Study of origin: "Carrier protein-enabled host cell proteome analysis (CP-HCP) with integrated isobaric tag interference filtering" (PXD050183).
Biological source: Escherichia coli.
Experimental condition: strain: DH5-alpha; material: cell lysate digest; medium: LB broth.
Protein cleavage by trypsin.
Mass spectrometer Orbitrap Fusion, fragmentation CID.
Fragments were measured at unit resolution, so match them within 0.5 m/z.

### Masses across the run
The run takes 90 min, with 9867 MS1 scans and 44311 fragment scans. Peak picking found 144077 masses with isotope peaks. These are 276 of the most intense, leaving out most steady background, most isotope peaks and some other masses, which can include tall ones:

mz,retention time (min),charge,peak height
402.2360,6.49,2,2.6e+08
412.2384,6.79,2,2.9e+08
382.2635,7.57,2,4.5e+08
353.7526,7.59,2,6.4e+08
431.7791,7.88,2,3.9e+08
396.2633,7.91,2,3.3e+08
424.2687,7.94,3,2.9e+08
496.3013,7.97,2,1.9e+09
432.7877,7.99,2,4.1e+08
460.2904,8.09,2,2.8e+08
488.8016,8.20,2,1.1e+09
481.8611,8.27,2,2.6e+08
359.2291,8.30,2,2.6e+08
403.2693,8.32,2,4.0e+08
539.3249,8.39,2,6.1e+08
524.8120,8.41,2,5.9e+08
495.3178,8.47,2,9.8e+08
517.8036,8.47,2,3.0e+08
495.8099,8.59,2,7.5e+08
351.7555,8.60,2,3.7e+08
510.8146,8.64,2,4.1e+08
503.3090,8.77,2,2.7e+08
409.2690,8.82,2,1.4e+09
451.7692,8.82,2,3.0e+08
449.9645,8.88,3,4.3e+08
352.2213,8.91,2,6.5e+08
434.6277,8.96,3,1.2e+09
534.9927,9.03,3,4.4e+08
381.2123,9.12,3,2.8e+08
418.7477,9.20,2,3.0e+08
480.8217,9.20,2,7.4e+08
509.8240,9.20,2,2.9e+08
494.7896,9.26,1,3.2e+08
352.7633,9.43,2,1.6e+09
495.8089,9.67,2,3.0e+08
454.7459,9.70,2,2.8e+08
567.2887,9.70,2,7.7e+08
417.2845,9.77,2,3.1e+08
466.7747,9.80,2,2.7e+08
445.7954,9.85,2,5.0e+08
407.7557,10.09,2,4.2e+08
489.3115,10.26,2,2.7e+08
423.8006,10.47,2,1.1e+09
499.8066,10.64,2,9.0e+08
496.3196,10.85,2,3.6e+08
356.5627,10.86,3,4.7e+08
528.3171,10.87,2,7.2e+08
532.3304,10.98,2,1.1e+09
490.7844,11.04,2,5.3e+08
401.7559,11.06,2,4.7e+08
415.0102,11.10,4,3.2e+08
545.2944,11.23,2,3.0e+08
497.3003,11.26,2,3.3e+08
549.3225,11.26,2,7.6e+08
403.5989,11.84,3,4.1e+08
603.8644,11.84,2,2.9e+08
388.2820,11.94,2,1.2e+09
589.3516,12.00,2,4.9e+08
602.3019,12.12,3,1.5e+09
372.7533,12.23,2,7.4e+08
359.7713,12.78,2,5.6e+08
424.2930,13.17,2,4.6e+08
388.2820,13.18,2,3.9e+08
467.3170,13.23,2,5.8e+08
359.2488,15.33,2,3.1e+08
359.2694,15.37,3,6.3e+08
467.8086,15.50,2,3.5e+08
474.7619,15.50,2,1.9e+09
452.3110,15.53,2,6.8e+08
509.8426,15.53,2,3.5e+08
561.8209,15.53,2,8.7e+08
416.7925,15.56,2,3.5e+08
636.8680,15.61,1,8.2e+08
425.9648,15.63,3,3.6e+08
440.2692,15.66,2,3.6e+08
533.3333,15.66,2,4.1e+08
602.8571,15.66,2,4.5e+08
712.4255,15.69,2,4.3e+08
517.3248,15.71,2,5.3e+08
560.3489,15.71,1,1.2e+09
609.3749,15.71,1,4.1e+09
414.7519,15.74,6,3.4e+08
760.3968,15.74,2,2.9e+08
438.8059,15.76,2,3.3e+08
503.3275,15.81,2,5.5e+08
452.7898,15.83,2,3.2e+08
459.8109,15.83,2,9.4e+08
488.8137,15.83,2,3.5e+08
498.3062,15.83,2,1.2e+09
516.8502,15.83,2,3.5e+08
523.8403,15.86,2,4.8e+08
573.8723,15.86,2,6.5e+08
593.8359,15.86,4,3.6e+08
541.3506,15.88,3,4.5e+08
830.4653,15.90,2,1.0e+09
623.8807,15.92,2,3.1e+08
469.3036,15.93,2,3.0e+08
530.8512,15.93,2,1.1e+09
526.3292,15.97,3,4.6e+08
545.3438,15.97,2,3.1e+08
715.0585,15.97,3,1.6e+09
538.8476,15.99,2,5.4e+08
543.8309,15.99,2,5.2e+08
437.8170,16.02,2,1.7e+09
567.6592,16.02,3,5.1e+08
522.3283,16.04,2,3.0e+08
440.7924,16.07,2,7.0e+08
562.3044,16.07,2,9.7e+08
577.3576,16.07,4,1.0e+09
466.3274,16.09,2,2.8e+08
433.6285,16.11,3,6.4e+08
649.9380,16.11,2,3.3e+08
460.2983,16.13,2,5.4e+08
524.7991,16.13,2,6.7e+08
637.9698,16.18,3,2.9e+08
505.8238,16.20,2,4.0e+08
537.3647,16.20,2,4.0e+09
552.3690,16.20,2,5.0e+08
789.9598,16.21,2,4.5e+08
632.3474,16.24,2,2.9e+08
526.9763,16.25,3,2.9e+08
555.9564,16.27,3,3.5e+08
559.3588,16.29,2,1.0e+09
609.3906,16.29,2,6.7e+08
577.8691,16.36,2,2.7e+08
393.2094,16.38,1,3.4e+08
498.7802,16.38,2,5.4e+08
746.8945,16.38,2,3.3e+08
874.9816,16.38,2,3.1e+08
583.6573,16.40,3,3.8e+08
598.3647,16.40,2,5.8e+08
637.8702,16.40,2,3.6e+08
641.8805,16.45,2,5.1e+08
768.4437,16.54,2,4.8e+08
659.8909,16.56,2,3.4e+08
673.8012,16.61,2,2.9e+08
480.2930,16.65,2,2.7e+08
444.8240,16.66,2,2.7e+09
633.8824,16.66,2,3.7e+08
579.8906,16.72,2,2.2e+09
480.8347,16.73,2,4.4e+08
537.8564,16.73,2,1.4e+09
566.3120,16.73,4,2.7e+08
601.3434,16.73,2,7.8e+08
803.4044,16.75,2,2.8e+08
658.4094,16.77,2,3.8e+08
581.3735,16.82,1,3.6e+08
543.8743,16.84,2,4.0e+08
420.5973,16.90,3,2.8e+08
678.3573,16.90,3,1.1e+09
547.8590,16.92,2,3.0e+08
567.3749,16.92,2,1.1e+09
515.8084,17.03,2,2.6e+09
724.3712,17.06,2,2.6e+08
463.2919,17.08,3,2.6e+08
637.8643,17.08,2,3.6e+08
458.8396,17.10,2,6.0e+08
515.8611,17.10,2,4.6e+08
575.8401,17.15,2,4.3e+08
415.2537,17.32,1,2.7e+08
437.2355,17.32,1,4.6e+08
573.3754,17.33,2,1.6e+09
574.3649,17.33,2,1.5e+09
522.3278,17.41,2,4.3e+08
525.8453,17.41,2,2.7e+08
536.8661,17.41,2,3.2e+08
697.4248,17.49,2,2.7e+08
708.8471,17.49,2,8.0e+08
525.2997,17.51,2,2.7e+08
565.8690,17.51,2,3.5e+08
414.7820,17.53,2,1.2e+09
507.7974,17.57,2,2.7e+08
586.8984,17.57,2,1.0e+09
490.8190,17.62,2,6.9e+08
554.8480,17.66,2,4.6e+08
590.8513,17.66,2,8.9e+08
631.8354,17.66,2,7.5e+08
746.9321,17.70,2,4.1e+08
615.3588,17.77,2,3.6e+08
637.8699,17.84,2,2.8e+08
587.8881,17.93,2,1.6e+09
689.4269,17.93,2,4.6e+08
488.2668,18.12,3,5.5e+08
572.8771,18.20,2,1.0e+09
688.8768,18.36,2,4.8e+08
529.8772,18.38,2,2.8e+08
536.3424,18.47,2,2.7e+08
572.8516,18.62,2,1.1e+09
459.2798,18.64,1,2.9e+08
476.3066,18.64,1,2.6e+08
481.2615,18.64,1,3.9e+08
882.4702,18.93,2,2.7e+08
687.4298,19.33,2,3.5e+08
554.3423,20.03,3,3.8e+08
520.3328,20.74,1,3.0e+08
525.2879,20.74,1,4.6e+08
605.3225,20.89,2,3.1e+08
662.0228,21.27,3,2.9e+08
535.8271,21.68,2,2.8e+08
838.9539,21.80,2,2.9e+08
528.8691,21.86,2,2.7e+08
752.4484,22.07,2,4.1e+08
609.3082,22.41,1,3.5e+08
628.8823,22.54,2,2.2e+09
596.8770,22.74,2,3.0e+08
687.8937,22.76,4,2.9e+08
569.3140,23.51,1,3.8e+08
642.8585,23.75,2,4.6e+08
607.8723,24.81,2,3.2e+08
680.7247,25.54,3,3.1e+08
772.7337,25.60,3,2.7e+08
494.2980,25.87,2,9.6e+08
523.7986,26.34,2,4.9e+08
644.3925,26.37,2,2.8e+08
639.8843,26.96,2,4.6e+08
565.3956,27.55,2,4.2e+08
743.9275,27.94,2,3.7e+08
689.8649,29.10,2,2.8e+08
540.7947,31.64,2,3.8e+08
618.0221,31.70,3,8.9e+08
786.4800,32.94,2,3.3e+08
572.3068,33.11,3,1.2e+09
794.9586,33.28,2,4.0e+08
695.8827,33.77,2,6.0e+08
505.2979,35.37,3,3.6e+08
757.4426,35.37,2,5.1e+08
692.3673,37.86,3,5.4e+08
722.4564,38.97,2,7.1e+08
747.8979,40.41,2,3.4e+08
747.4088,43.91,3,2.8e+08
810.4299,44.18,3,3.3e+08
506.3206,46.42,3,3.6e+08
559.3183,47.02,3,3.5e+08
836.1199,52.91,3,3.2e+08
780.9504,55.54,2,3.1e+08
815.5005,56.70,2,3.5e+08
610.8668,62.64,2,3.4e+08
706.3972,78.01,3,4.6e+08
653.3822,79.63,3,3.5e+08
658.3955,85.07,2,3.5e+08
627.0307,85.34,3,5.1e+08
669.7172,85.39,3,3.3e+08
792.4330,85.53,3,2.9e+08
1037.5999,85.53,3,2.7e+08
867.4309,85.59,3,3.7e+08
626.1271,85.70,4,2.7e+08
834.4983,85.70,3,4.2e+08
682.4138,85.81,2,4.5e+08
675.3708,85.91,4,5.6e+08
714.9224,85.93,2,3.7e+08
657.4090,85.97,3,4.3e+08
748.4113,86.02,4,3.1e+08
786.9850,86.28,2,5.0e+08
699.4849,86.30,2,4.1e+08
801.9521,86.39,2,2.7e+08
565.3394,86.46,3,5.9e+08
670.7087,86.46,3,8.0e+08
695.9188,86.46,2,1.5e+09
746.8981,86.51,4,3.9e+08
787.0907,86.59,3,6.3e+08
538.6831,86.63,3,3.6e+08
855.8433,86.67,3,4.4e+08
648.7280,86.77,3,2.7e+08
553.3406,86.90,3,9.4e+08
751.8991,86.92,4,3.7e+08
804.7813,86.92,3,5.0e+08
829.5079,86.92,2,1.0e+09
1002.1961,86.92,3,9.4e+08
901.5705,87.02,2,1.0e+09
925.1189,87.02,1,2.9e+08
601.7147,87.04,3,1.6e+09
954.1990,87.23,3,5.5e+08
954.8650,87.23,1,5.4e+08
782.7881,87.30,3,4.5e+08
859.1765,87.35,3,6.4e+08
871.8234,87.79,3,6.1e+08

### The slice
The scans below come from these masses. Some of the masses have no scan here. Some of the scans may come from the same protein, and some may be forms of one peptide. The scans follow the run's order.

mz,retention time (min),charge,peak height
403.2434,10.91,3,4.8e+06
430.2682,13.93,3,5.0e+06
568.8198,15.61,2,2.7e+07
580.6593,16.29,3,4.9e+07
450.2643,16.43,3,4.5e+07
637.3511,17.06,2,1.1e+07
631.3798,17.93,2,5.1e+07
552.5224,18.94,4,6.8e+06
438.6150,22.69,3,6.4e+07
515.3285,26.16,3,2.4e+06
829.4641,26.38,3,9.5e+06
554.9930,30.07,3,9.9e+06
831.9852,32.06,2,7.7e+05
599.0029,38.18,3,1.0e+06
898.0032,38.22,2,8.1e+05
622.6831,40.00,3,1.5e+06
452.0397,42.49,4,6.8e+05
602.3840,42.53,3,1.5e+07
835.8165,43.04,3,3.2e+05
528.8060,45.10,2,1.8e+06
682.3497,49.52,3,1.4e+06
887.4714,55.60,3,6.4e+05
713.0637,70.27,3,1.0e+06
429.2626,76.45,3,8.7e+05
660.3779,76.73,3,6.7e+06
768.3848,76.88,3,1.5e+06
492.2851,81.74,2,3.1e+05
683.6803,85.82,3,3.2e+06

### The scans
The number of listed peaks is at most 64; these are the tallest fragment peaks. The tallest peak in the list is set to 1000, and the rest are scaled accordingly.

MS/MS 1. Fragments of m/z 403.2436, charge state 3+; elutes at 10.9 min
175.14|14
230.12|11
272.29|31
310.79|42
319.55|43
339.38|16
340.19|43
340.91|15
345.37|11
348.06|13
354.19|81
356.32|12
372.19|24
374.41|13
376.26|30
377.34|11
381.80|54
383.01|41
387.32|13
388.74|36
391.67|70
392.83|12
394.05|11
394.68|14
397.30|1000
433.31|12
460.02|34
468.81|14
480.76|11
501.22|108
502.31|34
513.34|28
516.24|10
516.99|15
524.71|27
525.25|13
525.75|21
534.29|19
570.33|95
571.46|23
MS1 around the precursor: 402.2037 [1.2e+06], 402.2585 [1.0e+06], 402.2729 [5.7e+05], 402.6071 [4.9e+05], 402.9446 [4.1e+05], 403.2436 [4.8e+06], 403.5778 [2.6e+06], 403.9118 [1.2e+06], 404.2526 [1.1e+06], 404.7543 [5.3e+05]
Interpreted peaks: y2 at 272.29, y5++ at 319.55, b5++ at 354.19, a2 at 372.19, precursor-H2O+++ at 397.30, y4 at 501.22, y4 isotope at 502.31, b3 at 513.34, b4 at 570.33, b4 isotope at 571.46
Top candidate: (tmt)-GLIGHTQPR
Confidence: probable, 95%
Lower-ranked matches: -

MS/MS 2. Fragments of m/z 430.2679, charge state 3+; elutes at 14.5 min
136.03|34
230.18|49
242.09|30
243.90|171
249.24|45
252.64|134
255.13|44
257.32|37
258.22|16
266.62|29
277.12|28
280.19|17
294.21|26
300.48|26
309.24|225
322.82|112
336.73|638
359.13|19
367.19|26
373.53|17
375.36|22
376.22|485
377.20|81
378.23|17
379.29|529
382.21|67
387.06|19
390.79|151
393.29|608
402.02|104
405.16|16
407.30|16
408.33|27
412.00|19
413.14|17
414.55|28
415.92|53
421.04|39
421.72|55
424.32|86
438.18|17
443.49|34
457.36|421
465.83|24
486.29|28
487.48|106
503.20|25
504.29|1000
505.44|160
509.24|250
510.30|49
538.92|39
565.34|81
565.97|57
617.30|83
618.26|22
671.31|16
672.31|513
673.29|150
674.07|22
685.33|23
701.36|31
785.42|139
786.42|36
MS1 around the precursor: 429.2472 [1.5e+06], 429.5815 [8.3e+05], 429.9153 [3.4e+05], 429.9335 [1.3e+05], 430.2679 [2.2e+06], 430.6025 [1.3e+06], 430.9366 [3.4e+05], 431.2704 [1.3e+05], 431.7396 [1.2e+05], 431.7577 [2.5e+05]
Interpreted peaks: immonium Y at 136.03, y2++ at 252.64, b3++ at 255.13, y3++ at 309.24, b4++ at 336.73, b1 at 367.19, y1 at 376.22, y1 isotope at 377.20, y4++ at 390.79, b5++ at 393.29, precursor-H2O+++ at 424.32, b2 at 438.18, b6++ at 457.36, y2-H2O at 486.29, y2 at 504.29, y2 isotope at 505.44, b3 at 509.24, b3 isotope at 510.30, y3 at 617.30, y3 isotope at 618.26, b4 at 672.31, b4 isotope at 673.29, b5 at 785.42, b5 isotope at 786.42
Top candidate: (tmt)-HAAYIQK(tmt)
Confidence: confident, 99%
Lower-ranked matches: -

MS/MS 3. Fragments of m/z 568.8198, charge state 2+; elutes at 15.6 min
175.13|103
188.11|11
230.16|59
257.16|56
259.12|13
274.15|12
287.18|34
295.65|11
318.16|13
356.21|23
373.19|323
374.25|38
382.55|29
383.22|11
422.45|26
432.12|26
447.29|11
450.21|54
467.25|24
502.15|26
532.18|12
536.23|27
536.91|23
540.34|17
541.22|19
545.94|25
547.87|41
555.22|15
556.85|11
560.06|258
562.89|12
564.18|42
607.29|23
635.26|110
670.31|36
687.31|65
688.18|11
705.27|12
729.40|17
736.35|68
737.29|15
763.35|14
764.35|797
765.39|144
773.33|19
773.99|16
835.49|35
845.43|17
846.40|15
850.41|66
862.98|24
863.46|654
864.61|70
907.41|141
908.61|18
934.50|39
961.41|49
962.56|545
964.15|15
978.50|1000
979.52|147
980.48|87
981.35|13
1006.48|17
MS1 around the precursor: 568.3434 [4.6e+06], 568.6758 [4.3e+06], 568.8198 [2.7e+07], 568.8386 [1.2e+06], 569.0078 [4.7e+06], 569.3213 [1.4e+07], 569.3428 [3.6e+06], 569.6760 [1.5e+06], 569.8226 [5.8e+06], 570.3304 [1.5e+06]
Interpreted peaks: y1 at 175.13, y2-NH3 at 257.16, y2 at 274.15, b1 at 287.18, y3-NH3 at 356.21, y3 at 373.19, y3 isotope at 374.25, b2-H2O at 432.12, b2 at 450.21, y4 at 502.15, a3 at 536.23, precursor-H2O++ at 560.06, b3 at 564.18, a4 at 607.29, b4 at 635.26, y6-NH3 at 670.31, y6 at 687.31, y6 isotope at 688.18, a5 at 736.35, b5 at 764.35, b5 isotope at 765.39, a6 at 835.49, y7 at 850.41, b6 at 863.46, b6 isotope at 864.61, a7 at 934.50, b7 at 962.56
Top candidate: (tmt)-GYNAEVVR
Confidence: confident, 99%
Lower-ranked matches: -

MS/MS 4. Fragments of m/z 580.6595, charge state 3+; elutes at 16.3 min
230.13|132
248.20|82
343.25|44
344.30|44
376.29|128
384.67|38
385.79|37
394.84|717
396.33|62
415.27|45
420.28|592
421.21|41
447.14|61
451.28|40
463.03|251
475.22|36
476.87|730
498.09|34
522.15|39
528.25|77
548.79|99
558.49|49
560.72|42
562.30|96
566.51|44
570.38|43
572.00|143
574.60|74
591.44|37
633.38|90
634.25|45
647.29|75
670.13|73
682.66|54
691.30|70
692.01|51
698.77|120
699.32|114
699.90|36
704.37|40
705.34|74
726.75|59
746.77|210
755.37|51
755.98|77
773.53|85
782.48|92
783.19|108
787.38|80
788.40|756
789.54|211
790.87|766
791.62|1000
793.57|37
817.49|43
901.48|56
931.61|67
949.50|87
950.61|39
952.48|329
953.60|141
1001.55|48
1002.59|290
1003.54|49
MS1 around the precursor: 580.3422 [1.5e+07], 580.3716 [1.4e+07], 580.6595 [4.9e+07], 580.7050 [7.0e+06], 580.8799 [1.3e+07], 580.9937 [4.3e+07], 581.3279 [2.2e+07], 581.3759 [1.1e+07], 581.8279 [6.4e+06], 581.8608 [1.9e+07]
Interpreted peaks: y1 at 376.29, y5++ at 394.84, b6++ at 420.28, y2 at 447.14, y6++ at 451.28, b7++ at 476.87, y3 at 562.30, b10++ at 647.29, y4 at 691.30, y5 at 788.40, y5 isotope at 789.54, y6 at 901.48, b7 at 952.48, b7 isotope at 953.60
Top candidate: (tmt)-GHVMNALPEDAK(tmt)
Confidence: confident, 99%
Lower-ranked matches: -

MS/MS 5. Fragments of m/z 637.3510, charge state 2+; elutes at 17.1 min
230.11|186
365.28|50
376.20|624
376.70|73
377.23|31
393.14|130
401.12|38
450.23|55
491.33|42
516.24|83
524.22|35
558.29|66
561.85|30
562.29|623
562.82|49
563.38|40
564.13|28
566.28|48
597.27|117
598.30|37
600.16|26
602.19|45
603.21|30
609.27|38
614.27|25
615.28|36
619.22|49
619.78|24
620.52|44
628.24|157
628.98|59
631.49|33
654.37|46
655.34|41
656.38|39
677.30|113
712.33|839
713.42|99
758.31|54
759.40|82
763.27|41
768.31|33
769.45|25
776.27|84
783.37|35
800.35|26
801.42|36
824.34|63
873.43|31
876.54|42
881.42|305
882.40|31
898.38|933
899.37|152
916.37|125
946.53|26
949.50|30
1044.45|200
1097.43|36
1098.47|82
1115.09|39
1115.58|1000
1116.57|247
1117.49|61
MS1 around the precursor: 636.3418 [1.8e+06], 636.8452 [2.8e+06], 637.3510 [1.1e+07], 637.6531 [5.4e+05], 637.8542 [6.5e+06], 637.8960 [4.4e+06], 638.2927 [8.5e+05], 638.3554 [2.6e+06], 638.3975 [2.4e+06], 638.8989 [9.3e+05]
Interpreted peaks: a1 at 365.28, y1 at 376.20, b1 at 393.14, b2 at 450.23, y2 at 491.33, y3 at 562.29, b3 at 597.27, b3 isotope at 598.30, precursor-H2O++ at 628.24, y4 at 677.30, b4 at 712.33, b4 isotope at 713.42, b5 at 783.37, y5 at 824.34, y6 at 881.42, y6 isotope at 882.40, b6 at 898.38, b6 isotope at 899.37
Top candidate: (tmt)-YGFDADK(tmt)
Confidence: confident, 99%
Lower-ranked matches: -

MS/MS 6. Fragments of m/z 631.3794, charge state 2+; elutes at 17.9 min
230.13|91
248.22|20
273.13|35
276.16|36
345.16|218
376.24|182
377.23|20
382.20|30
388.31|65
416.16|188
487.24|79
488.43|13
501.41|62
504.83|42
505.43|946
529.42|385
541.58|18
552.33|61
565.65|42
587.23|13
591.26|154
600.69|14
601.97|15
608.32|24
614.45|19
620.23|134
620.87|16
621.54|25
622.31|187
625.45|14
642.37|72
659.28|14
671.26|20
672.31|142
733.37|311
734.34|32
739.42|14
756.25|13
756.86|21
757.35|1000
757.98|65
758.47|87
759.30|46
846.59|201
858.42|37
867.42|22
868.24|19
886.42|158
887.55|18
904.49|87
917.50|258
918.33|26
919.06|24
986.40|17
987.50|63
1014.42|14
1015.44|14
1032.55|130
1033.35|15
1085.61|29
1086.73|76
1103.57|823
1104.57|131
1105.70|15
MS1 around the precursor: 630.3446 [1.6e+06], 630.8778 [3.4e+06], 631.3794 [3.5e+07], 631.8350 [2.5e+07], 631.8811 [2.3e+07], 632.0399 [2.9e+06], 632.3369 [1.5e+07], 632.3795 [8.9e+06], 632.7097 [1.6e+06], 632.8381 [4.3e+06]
Interpreted peaks: b1 at 345.16, y1 at 376.24, y1 isotope at 377.23, a2 at 388.31, b2 at 416.16, y2-H2O at 487.24, y2-H2O isotope at 488.43, a3 at 501.41, y2 at 505.43, b3 at 529.42, y3 at 620.23, precursor-H2O++ at 622.31, b4 at 642.37, y4 at 733.37, y4 isotope at 734.34, b5-H2O at 739.42, b5 at 757.35, y5 at 846.59, a6 at 858.42, b6 at 886.42, b6 isotope at 887.55, y6 at 917.50, y6 isotope at 918.33
Top candidate: (tmt)-DAILDEK(tmt)
Confidence: confident, 99%
Lower-ranked matches: -

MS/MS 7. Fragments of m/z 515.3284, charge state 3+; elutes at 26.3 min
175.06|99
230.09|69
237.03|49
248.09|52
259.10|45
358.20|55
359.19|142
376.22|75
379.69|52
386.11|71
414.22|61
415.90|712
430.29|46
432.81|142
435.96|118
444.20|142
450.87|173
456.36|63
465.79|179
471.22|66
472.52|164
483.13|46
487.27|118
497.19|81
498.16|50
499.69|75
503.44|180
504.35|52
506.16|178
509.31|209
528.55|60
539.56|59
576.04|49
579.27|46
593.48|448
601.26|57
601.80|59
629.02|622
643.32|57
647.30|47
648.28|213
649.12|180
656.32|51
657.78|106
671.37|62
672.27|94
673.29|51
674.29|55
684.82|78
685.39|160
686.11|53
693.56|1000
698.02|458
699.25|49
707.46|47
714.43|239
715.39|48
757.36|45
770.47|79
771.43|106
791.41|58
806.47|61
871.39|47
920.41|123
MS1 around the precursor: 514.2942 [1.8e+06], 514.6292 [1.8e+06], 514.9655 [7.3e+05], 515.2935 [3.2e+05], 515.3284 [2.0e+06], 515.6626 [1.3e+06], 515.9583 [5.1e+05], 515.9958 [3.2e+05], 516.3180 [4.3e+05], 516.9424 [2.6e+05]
Interpreted peaks: y1 at 175.06, y3 at 359.19, b4++ at 472.52, precursor-H2O+++ at 509.31, b6++ at 593.48, y5 at 601.26, b7++ at 629.02, b8++ at 685.39, y6 at 714.43
Top candidate: (tmt)-K(tmt)QDILEAIR
Confidence: confident, 99%
Lower-ranked matches: -

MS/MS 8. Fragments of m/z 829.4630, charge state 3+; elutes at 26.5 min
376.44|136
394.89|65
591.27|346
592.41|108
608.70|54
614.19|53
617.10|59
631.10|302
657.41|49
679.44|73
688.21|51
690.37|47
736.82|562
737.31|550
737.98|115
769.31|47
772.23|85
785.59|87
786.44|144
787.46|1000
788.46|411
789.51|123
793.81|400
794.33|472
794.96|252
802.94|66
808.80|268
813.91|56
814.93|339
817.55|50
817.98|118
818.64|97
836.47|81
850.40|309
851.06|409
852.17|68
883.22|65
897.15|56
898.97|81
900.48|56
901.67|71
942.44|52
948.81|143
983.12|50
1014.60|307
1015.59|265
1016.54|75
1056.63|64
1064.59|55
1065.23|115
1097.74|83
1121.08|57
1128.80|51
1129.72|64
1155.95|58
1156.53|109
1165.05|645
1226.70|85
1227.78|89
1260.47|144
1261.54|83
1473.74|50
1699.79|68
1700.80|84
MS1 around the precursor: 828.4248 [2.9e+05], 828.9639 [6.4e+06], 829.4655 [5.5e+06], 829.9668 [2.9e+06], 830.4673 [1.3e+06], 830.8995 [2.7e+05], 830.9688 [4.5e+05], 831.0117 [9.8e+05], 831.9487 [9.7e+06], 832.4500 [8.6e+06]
Interpreted peaks: y1 at 376.44, y3 at 591.27, y3 isotope at 592.41, y9++ at 614.19, b9++ at 631.10, b4 at 657.41, b10++ at 679.44, y4 at 690.37, b11++ at 736.82, y5 at 787.46, y5 isotope at 788.46, b12++ at 794.33, y12++ at 802.94, b13++ at 850.40, b14++ at 898.97, y6 at 900.48, b15++ at 948.81, b16-H2O++ at 983.12, y7 at 1014.60, y17++ at 1064.59, b8 at 1097.74, y8 at 1129.72, y9 at 1226.70, b9 at 1260.47, b9 isotope at 1261.54, y11-NH3 at 1473.74, b13 at 1699.79, b13 isotope at 1700.80
Top candidate: (tmt)-EAARPEITYPDNLPVSQK(tmt)
Confidence: confident, 99%
Lower-ranked matches: -

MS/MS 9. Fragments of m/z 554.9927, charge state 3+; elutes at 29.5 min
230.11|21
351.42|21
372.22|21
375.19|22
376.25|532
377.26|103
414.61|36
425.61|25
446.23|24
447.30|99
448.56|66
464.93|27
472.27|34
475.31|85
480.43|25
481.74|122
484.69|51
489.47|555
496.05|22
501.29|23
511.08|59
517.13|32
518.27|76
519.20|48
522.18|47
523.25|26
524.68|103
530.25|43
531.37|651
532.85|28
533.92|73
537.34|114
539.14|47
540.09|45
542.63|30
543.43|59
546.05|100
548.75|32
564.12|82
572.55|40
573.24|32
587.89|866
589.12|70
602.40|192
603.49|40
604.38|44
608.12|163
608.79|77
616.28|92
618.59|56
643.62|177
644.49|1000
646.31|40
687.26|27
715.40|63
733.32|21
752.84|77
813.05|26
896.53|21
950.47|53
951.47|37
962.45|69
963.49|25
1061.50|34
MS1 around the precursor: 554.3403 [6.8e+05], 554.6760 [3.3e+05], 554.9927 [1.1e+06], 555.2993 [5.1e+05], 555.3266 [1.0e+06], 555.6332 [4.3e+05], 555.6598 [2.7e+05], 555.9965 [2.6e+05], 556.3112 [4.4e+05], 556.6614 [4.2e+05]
Interpreted peaks: y1 at 376.25, y1 isotope at 377.26, b7++ at 446.23, b8++ at 481.74, y2 at 489.47, b9++ at 531.37, y9++ or b10++ at 587.89, y3 at 602.40, y3 isotope at 603.49, b11++ at 644.49, b8 at 962.45, b8 isotope at 963.49, b9 at 1061.50
Top candidate: (tmt)-GAMEESGAVLIK(tmt)
Confidence: likely, 75%
Lower-ranked matches: (tmt)-IDDGQM(ox)GVILK(tmt) (unlikely, 15%)
Different peptides fit this precursor.

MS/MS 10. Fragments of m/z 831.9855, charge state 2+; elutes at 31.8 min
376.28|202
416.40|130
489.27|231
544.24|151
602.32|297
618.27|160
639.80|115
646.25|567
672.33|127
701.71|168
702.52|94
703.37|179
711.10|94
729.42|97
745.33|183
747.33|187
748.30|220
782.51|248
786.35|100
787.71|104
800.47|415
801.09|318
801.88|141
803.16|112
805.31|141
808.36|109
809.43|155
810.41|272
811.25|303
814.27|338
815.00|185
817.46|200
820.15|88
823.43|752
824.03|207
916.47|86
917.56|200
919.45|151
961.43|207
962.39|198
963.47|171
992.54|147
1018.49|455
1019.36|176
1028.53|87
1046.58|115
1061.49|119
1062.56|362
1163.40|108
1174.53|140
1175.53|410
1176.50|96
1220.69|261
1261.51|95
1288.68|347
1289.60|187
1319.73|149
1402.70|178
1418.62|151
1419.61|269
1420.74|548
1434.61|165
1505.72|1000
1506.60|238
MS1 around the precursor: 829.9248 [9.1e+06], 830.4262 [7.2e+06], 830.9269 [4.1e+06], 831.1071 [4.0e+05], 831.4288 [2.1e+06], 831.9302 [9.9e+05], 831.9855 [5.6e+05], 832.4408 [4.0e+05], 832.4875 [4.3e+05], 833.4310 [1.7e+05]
Interpreted peaks: y1 at 376.28, b3 or y2 at 489.27, y3 at 602.32, b4 at 618.27, y4 at 701.71, y4 isotope at 702.52, b5-H2O at 729.42, b5 at 747.33, precursor-H2O++ at 823.43, y7 at 916.47, y8-NH3 at 1028.53, b9 at 1061.49, b10 or y9 at 1174.53, y10-NH3 at 1288.68, y10-NH3 isotope at 1289.60
Top candidate: (tmt)-GAMEESGAVLIK(tmt)
Confidence: confident, 99%
Lower-ranked matches: -

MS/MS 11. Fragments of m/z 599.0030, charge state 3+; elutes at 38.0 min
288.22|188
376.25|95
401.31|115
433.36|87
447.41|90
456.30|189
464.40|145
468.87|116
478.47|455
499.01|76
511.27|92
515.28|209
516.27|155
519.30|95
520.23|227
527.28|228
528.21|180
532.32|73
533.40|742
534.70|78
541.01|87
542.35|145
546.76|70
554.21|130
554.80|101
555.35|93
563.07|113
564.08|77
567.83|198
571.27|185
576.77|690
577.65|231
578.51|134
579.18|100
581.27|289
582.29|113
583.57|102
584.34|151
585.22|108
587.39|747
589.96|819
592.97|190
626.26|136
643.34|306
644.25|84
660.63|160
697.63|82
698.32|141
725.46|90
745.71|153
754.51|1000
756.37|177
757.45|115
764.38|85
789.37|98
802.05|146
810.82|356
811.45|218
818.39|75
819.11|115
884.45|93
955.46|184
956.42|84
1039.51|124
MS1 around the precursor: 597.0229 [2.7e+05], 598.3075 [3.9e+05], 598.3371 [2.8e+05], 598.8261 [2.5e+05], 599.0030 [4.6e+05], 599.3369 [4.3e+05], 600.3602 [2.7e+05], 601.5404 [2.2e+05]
Interpreted peaks: y2 at 288.22, y3 at 401.31, b2 or b7++ at 456.30, y8-NH3++ at 499.01, b8-H2O++ at 511.27, y4 at 515.28, b8++ at 520.23, b3 at 527.28, b9++ at 576.77, y5 at 643.34, y5 isotope at 644.25, b11++ at 698.32, b5 at 725.46, b12++ at 754.51, y6 at 756.37, b6-H2O at 764.38, b13-H2O++ at 802.05, b13++ at 810.82, y7 at 884.45, b8 at 1039.51
Top candidate: (tmt)-EPAPTGEQLQNILR
Confidence: probable, 90%
Lower-ranked matches: -

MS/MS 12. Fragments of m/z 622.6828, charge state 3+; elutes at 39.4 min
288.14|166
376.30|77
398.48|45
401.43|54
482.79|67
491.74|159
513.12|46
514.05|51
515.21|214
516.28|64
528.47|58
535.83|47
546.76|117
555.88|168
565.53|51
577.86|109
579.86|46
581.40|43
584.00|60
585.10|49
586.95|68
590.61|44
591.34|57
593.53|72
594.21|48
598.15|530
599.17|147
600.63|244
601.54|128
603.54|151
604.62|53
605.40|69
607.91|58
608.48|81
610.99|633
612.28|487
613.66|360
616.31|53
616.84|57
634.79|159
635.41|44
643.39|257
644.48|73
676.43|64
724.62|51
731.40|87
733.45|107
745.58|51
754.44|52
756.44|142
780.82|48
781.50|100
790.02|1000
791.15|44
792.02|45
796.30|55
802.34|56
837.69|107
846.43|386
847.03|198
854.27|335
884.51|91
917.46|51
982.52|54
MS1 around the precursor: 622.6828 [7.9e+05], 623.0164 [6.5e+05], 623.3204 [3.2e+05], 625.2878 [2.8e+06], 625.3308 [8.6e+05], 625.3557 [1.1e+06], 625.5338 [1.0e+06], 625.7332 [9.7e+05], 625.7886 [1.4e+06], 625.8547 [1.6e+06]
Compared with scan 11, this peptide measures about 71.04 Da heavier. Shared peaks include that scan's y2, y4, y5, y6 and y7. Shifted by that mass, divided by the ion's charge: that scan's b5 to 796.30 (b6 here), b8++ to 555.88 (b9++ here), b9++ to 612.28 (b10++ here), b11++ to 733.45 (b12++ here), b12++ to 790.02 (b13++ here).
Interpreted peaks: y2 at 288.14, b8++ at 491.74, y4 at 515.21, y4 isotope at 516.28, y9++ at 535.83, b9-H2O++ at 546.76, b9++ at 555.88, b10-H2O++ at 603.54, b10++ at 612.28, y11++ at 634.79, y5 at 643.39, y5 isotope at 644.48, b11++ at 676.43, b12++ at 733.45, y6 at 756.44, b13++ at 790.02, b6 at 796.30, b14-H2O++ at 837.69, b14++ at 846.43, y7 at 884.51, b8 at 982.52
Top candidate: (tmt)-AEPAPTGEQLQNILR
Confidence: confident, 99%
Lower-ranked matches: -

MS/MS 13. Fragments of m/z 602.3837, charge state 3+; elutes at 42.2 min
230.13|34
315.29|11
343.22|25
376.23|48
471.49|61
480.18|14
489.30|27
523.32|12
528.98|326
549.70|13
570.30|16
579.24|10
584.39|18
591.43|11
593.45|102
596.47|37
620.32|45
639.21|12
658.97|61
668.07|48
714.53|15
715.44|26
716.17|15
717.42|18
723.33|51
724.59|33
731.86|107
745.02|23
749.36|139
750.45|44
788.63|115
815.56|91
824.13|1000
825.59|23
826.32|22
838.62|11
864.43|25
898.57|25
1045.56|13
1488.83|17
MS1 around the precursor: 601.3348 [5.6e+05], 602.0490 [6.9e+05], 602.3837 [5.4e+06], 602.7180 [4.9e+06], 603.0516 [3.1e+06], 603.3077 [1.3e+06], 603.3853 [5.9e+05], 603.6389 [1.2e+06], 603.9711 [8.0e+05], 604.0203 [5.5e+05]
Interpreted peaks: b1 at 343.22, y1 at 376.23, b4++ at 471.49, y2 at 489.30, b5++ at 528.98, b3 at 584.39, b6++ at 593.45, precursor-H2O+++ at 596.47, y3 at 620.32, y7++ at 668.07, b8++ at 715.44, y8++ at 731.86, y4 at 749.36, y4 isotope at 750.45, y5 at 864.43
Top candidate: (tmt)-LQLK(tmt)DEMLK(tmt)
Confidence: confident, 99%
Lower-ranked matches: -

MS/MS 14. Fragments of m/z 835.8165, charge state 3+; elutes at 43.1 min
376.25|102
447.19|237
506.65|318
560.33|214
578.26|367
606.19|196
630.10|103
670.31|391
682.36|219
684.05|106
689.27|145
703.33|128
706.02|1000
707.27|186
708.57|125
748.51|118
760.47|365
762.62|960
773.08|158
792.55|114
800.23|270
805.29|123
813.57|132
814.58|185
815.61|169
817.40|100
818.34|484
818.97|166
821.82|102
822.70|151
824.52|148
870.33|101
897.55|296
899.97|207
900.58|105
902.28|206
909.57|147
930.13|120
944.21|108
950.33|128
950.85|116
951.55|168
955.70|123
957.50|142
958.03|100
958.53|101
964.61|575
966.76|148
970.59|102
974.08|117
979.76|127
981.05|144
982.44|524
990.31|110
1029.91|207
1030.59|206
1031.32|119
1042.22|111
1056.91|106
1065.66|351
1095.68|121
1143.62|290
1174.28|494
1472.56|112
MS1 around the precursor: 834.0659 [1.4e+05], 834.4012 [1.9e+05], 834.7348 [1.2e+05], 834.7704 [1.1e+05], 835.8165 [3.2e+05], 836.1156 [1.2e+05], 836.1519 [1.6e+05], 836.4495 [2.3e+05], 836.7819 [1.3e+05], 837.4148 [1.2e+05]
Interpreted peaks: y1 at 376.25, y2 at 447.19, b5++ at 506.65, y3 at 578.26, b7++ at 606.19, b8++ at 670.31, y4-H2O at 689.27, b9++ at 706.02, y4 at 707.27, b10++ at 762.62, y12++ at 805.29, y5-H2O at 817.40, y5-NH3 at 818.34, b4 at 897.55, b12++ at 899.97, b13++ at 964.61, y6 at 982.44, b14++ at 1029.91, b15++ at 1065.66
Top candidate: (tmt)-VK(tmt)NPDAQQAIFQEMAK(tmt)
Confidence: confident, 99%
Lower-ranked matches: -

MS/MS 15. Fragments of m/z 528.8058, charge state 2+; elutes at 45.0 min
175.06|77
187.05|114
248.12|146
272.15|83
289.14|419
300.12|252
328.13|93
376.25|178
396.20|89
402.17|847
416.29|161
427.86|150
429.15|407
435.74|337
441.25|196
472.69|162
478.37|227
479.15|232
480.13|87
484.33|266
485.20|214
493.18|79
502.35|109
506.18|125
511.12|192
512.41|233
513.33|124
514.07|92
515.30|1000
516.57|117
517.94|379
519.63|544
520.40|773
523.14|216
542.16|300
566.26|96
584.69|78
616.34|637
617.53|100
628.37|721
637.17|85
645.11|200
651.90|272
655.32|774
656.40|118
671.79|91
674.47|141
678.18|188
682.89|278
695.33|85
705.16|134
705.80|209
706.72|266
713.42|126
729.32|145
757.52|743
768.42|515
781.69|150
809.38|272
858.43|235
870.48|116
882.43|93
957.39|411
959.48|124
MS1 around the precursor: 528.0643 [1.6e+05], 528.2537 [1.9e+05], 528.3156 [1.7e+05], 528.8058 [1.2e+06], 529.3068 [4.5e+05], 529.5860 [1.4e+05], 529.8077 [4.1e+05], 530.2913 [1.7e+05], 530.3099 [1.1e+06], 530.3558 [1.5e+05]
Interpreted peaks: y1 at 175.06, b2 at 187.05, a3 or y2-NH3 at 272.15, y2 at 289.14, b3 at 300.12, y3 at 402.17, b4 at 429.15, y7++ at 435.74, y4 at 515.30, precursor-H2O++ at 519.63, b5 at 542.16, y5 at 628.37, b6 at 655.32, b6 isotope at 656.40, y6 at 757.52, b7 at 768.42, y7 at 870.48, b8 at 882.43
Top candidate: DALELLINR
Confidence: confident, 99%
Lower-ranked matches: -

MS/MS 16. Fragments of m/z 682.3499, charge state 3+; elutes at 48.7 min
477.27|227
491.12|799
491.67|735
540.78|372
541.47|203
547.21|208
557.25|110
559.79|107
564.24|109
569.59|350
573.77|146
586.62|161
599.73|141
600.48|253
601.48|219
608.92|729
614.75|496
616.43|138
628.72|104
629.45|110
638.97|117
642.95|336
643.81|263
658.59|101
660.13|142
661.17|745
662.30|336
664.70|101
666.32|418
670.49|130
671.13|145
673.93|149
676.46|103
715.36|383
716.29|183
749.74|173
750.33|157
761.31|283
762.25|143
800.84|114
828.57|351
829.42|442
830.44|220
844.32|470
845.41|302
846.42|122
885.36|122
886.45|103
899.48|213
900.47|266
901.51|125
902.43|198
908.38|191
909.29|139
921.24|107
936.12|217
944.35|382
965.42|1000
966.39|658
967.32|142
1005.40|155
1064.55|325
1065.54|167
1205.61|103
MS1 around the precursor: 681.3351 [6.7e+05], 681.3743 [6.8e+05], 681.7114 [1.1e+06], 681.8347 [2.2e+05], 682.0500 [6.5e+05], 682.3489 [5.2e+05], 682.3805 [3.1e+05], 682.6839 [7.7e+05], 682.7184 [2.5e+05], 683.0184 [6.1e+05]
Interpreted peaks: b6++ at 491.12, b7++ at 540.78, y5 at 547.21, b8++ at 569.59, b9++ at 642.95, y6 at 662.30, y12++ at 666.32, precursor-H2O+++ at 676.46, b4 at 715.36, b4 isotope at 716.29, b11++ at 750.33, y7 at 761.31, y7 isotope at 762.25, b5 at 844.32, b5 isotope at 845.41, y8 at 908.38, y8 isotope at 909.29, b15++ at 936.12, y9 at 965.42, y9 isotope at 966.39, y10 at 1064.55, y10 isotope at 1065.54
Top candidate: (tmt)-AWVEEHVGFVDSAVDR
Confidence: confident, 99%
Lower-ranked matches: -

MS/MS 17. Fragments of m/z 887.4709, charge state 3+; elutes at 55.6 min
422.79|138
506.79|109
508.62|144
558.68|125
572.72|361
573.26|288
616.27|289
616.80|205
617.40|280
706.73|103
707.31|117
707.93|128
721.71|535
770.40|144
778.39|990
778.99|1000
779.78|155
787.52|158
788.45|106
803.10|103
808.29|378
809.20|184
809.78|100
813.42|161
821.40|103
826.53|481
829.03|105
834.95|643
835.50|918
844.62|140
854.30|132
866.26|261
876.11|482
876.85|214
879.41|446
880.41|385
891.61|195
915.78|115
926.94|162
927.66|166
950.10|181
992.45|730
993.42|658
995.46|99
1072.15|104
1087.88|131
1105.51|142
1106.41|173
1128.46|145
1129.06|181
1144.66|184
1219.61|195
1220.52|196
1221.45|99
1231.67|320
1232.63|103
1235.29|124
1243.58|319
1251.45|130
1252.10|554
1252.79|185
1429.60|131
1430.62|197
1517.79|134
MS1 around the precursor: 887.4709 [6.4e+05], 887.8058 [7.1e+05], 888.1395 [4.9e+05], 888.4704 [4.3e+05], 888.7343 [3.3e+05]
Interpreted peaks: b3++ at 422.79, b5++ at 508.62, b6++ at 572.72, b7++ at 616.27, b9++ at 721.71, b10++ at 778.39, y6 at 808.29, y6 isotope at 809.20, b11++ at 834.95, b3 at 844.62, y7 at 879.41, b12++ at 891.61, b13++ at 926.94, y8 at 992.45, y9 at 1105.51, b16++ at 1129.06, b6 at 1144.66, y10 at 1219.61, b7 at 1231.67, b7 isotope at 1232.63, b18++ at 1243.58, y12 at 1429.60
Top candidate: (tmt)-K(tmt)EQGNESPLNIIAC(cam)ENMVR
Confidence: confident, 99%
Lower-ranked matches: -

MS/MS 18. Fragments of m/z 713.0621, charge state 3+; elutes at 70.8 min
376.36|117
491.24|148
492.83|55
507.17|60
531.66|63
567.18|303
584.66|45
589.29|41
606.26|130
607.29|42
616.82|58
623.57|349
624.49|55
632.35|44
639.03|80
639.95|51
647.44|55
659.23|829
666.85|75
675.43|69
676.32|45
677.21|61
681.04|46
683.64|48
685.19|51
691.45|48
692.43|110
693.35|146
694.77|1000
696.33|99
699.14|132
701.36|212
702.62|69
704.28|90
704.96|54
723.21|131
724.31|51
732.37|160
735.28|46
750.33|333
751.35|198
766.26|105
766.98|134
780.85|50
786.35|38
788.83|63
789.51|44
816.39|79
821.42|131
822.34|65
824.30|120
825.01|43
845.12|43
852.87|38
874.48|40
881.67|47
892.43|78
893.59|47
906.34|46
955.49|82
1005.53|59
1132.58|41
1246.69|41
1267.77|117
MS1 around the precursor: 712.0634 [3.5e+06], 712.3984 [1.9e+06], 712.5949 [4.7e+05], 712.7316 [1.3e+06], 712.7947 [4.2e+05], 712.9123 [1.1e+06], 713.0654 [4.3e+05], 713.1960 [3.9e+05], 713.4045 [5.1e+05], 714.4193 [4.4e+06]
Interpreted peaks: y1 at 376.36, y2 at 491.24, y10++ or b9++ at 567.18, y3-NH3 at 589.29, y3 at 606.26, y3 isotope at 607.29, b10++ at 623.57, b11++ at 659.23, y4 at 693.35, b12++ at 694.77, y12++ at 696.33, b13++ at 723.21, y5-H2O at 732.37, y5 at 750.33, y5 isotope at 751.35, b14++ at 766.26, y6 at 821.42, y6 isotope at 822.34, b15++ at 824.30, y7-H2O at 874.48, y7 at 892.43, y7 isotope at 893.59, y8 at 1005.53, b9 at 1132.58
Top candidate: (tmt)-FSAVLEQGAIAAGSDDK(tmt)
Confidence: confident, 99%
Lower-ranked matches: -

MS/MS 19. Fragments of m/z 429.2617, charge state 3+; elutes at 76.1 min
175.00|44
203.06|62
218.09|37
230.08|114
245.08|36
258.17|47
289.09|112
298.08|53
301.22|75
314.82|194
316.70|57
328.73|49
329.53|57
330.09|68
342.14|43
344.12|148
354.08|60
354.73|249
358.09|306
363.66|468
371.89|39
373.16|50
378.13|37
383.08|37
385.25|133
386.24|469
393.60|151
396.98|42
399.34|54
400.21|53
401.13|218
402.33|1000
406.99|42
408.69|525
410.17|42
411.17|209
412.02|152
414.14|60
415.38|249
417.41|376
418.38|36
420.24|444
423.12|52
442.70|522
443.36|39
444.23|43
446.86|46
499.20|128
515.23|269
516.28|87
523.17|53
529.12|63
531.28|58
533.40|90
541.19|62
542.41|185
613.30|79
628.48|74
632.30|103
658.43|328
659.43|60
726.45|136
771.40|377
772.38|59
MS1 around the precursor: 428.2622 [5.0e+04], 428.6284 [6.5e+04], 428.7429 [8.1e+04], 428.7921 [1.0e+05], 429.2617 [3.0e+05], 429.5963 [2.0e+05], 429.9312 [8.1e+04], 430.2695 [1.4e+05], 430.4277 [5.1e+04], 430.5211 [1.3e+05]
Compared with scan 15, this peptide measures about 229.17 Da heavier. The peaks in common include that scan's y1, y2, y3, y4 and y5. Shifted by that mass: that scan's b4 to 658.43, b5 to 771.40.
Interpreted peaks: y1 at 175.00, y4++ at 258.17, y2 at 289.09, y5++ at 314.82, y3-NH3 at 385.25, b5++ at 386.24, y3 at 402.33, b6++ at 442.70, b7++ at 499.20, y4 at 515.23, y4 isotope at 516.28, y5 at 628.48, b4 at 658.43, b4 isotope at 659.43, b5 at 771.40, b5 isotope at 772.38
Top candidate: (tmt)-DALELLINR
Confidence: confident, 99%
Lower-ranked matches: -

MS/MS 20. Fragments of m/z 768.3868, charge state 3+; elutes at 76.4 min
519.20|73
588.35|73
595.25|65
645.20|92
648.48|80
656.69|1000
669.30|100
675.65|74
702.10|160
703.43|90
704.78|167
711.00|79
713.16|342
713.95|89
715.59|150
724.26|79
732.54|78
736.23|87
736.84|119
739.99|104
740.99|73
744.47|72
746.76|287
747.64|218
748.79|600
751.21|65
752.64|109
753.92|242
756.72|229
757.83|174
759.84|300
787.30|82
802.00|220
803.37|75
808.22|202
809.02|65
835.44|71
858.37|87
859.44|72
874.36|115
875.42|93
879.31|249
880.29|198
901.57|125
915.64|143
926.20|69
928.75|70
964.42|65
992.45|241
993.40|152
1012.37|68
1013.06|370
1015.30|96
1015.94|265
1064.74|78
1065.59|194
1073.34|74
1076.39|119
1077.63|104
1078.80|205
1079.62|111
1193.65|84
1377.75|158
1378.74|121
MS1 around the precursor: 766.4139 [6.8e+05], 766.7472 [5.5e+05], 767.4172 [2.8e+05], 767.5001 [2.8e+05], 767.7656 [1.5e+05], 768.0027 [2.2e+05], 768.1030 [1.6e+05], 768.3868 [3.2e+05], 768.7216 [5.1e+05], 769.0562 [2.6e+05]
Against scan 17, the neutral mass is about 357.25 Da lighter. Recurring here: scan 17's y6, y7 and y8. Moved by the same mass, divided by the ion's charge: that scan's b6 to 787.30 (b5 here), b7 to 874.36 (b6 here), b11++ to 656.69 (b10++ here), b12++ to 713.16 (b11++ here), b13++ to 748.79 (b12++ here).
Interpreted peaks: y4 at 519.20, b10++ at 656.69, b11++ at 713.16, y12++ at 715.59, b12++ at 748.79, b5 at 787.30, y6 at 808.22, b6 at 874.36, y7 at 879.31, y8 at 992.45, y8 isotope at 993.40, b16++ at 1015.94
Top candidate: (tmt)-EQGNESPLNIIAC(cam)ENMVR
Confidence: probable, 90%
Lower-ranked matches: -

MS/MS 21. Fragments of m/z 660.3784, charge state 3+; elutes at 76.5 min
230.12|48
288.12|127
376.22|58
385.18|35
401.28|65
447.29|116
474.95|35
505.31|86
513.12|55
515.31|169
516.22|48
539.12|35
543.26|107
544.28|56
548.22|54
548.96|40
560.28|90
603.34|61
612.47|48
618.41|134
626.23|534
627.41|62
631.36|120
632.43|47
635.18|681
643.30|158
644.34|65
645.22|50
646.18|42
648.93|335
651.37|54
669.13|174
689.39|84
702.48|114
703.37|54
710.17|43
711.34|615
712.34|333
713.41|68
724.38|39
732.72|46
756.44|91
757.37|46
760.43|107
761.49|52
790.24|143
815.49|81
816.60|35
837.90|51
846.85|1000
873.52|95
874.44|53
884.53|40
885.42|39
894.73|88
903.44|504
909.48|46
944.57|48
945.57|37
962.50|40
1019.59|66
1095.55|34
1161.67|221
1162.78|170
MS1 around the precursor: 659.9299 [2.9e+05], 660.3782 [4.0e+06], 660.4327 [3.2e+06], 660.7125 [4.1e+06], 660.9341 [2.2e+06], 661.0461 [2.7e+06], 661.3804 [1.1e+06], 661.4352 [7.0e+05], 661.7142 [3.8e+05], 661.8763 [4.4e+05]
Compared with scan 12, this peptide measures about 113.09 Da heavier. The peaks in common include scan 12's y2, y4, y5, y6, y7 and y11++. Moved by the same mass, divided by the ion's charge: scan 12's b6 to 909.48 (b7 here), b8 to 1095.55 (b9 here), b8++ to 548.22 (b9++ here), b10++ to 669.13 (b11++ here), b12++ to 790.24 (b13++ here).
Interpreted peaks: y2 at 288.12, y3 at 401.28, y4 at 515.31, y4 isotope at 516.22, b3 at 543.26, b9++ at 548.22, b10-H2O++ at 603.34, y11++ at 635.18, y5 at 643.30, y5 isotope at 644.34, b11++ at 669.13, b5 at 711.34, b5 isotope at 712.34, y6 at 756.44, y6 isotope at 757.37, b13++ at 790.24, b14++ at 846.85, y7 at 884.53, b15++ at 903.44, b7 at 909.48, b9 at 1095.55
Top candidate: (tmt)-LAEPAPTGEQLQNILR
Confidence: confident, 99%
Lower-ranked matches: -

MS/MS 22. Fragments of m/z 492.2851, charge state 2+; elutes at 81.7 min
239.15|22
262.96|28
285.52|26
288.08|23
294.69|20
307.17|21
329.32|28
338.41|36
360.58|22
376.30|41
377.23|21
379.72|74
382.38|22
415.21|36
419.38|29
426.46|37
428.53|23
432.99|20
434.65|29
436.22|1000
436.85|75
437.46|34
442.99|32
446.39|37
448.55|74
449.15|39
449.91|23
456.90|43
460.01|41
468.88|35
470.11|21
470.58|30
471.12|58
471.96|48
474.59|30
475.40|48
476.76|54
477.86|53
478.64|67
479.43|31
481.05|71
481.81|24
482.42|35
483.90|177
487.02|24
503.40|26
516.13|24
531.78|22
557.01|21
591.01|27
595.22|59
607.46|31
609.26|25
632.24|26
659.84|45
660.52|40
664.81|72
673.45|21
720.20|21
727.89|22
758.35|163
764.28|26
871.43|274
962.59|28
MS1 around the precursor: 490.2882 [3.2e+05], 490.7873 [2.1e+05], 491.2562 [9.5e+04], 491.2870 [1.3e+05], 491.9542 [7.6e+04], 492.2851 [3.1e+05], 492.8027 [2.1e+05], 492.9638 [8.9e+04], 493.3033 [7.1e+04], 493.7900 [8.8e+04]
Interpreted peaks: nothing assigned
Top candidate: unknown

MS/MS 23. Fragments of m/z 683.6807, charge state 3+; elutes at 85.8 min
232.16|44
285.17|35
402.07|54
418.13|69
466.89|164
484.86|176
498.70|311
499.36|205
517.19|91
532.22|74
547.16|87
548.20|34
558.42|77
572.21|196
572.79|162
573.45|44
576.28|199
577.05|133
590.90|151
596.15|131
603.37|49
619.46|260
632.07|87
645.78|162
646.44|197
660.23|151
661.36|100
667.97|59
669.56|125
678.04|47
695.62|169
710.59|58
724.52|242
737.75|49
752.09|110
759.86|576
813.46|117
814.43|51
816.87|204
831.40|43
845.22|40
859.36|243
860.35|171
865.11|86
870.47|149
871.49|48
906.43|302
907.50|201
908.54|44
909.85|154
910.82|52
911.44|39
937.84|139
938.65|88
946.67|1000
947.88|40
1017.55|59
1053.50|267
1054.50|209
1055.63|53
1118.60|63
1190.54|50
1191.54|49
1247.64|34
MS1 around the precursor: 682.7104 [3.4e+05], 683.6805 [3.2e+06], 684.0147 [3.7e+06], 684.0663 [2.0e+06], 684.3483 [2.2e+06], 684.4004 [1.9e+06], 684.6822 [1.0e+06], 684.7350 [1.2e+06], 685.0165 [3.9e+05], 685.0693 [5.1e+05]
Interpreted peaks: y2 at 232.16, y4 at 418.13, b6++ at 498.70, y5 at 547.16, b7++ at 572.21, b3 at 576.28, y10++ at 596.15, b8++ at 645.78, y6 at 660.23, b9++ at 695.62, b10++ at 752.09, b11++ at 816.87, a5 at 831.40, b5 at 859.36, b5 isotope at 860.35, y8 at 906.43, y8 isotope at 907.50, b13++ at 909.85, b14++ at 937.84, y9 at 1053.50, y9 isotope at 1054.50, y10 at 1190.54
Top candidate: (tmt)-SMQPWHFFVIEGEGR
Confidence: confident, 99%
Lower-ranked matches: -

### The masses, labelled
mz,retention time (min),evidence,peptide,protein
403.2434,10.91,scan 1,(tmt)-GLIGHTQPR,hrpA
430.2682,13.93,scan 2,(tmt)-HAAYIQK(tmt),mtlD
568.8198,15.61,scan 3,(tmt)-GYNAEVVR,ydcH
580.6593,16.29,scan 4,(tmt)-GHVMNALPEDAK(tmt),mtlD
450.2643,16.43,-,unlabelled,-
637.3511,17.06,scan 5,(tmt)-YGFDADK(tmt),mtlD
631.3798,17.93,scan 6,(tmt)-DAILDEK(tmt),mtlD
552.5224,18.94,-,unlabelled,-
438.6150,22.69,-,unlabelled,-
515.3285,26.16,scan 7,(tmt)-K(tmt)QDILEAIR,hrpA
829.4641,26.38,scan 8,(tmt)-EAARPEITYPDNLPVSQK(tmt),hrpA
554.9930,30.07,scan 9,(tmt)-GAMEESGAVLIK(tmt) (uncertain),"mtlD, if the peptide is right"
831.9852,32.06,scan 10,(tmt)-GAMEESGAVLIK(tmt),mtlD
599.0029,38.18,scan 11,(tmt)-EPAPTGEQLQNILR,ydjA
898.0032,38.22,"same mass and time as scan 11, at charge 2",(tmt)-EPAPTGEQLQNILR,ydjA
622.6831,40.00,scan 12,(tmt)-AEPAPTGEQLQNILR,ydjA
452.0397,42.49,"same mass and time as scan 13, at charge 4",(tmt)-LQLK(tmt)DEMLK(tmt),ydcH
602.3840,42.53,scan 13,(tmt)-LQLK(tmt)DEMLK(tmt),ydcH
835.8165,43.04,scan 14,(tmt)-VK(tmt)NPDAQQAIFQEMAK(tmt),hrpA
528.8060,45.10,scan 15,DALELLINR,ydjA
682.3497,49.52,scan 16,(tmt)-AWVEEHVGFVDSAVDR,mtlD
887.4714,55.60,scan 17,(tmt)-K(tmt)EQGNESPLNIIAC(cam)ENMVR,mtlD
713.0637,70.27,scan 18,(tmt)-FSAVLEQGAIAAGSDDK(tmt),ydjA
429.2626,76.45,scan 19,(tmt)-DALELLINR,ydjA
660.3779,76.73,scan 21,(tmt)-LAEPAPTGEQLQNILR,ydjA
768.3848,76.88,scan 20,(tmt)-EQGNESPLNIIAC(cam)ENMVR,mtlD
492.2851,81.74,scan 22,unlabelled,-
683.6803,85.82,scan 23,(tmt)-SMQPWHFFVIEGEGR,ydjA

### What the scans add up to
- Scans 1, 7, 8 and 14: 4 peptides of ATP-dependent RNA helicase HrpA (hrpA, P43329). These scans cover residues 37-52, 65-91 and 123-131 of its 1300 residues.
- Scans 2, 4, 5, 6, 10, 16, 17 and 20: 8 peptides of Mannitol-1-phosphate 5-dehydrogenase (mtlD, Q8XDG9). These scans cover residues 107-125, 132-159, 237-243, 250-261 and 263-276 of its 382 residues. Scan 9 may belong here too.
- Scans 3 and 13: 2 peptides of Uncharacterized protein YdcH (ydcH, P0ACW6). These scans cover residues 43-50 and 56-64 of its 74 residues.
- Scans 11, 12, 15, 18, 19, 21 and 23: 6 peptides of Putative NAD(P)H nitroreductase YdjA (ydjA, P0ACY2). These scans cover residues 2-10, 16-31, 41-55 and 58-74 of its 183 residues.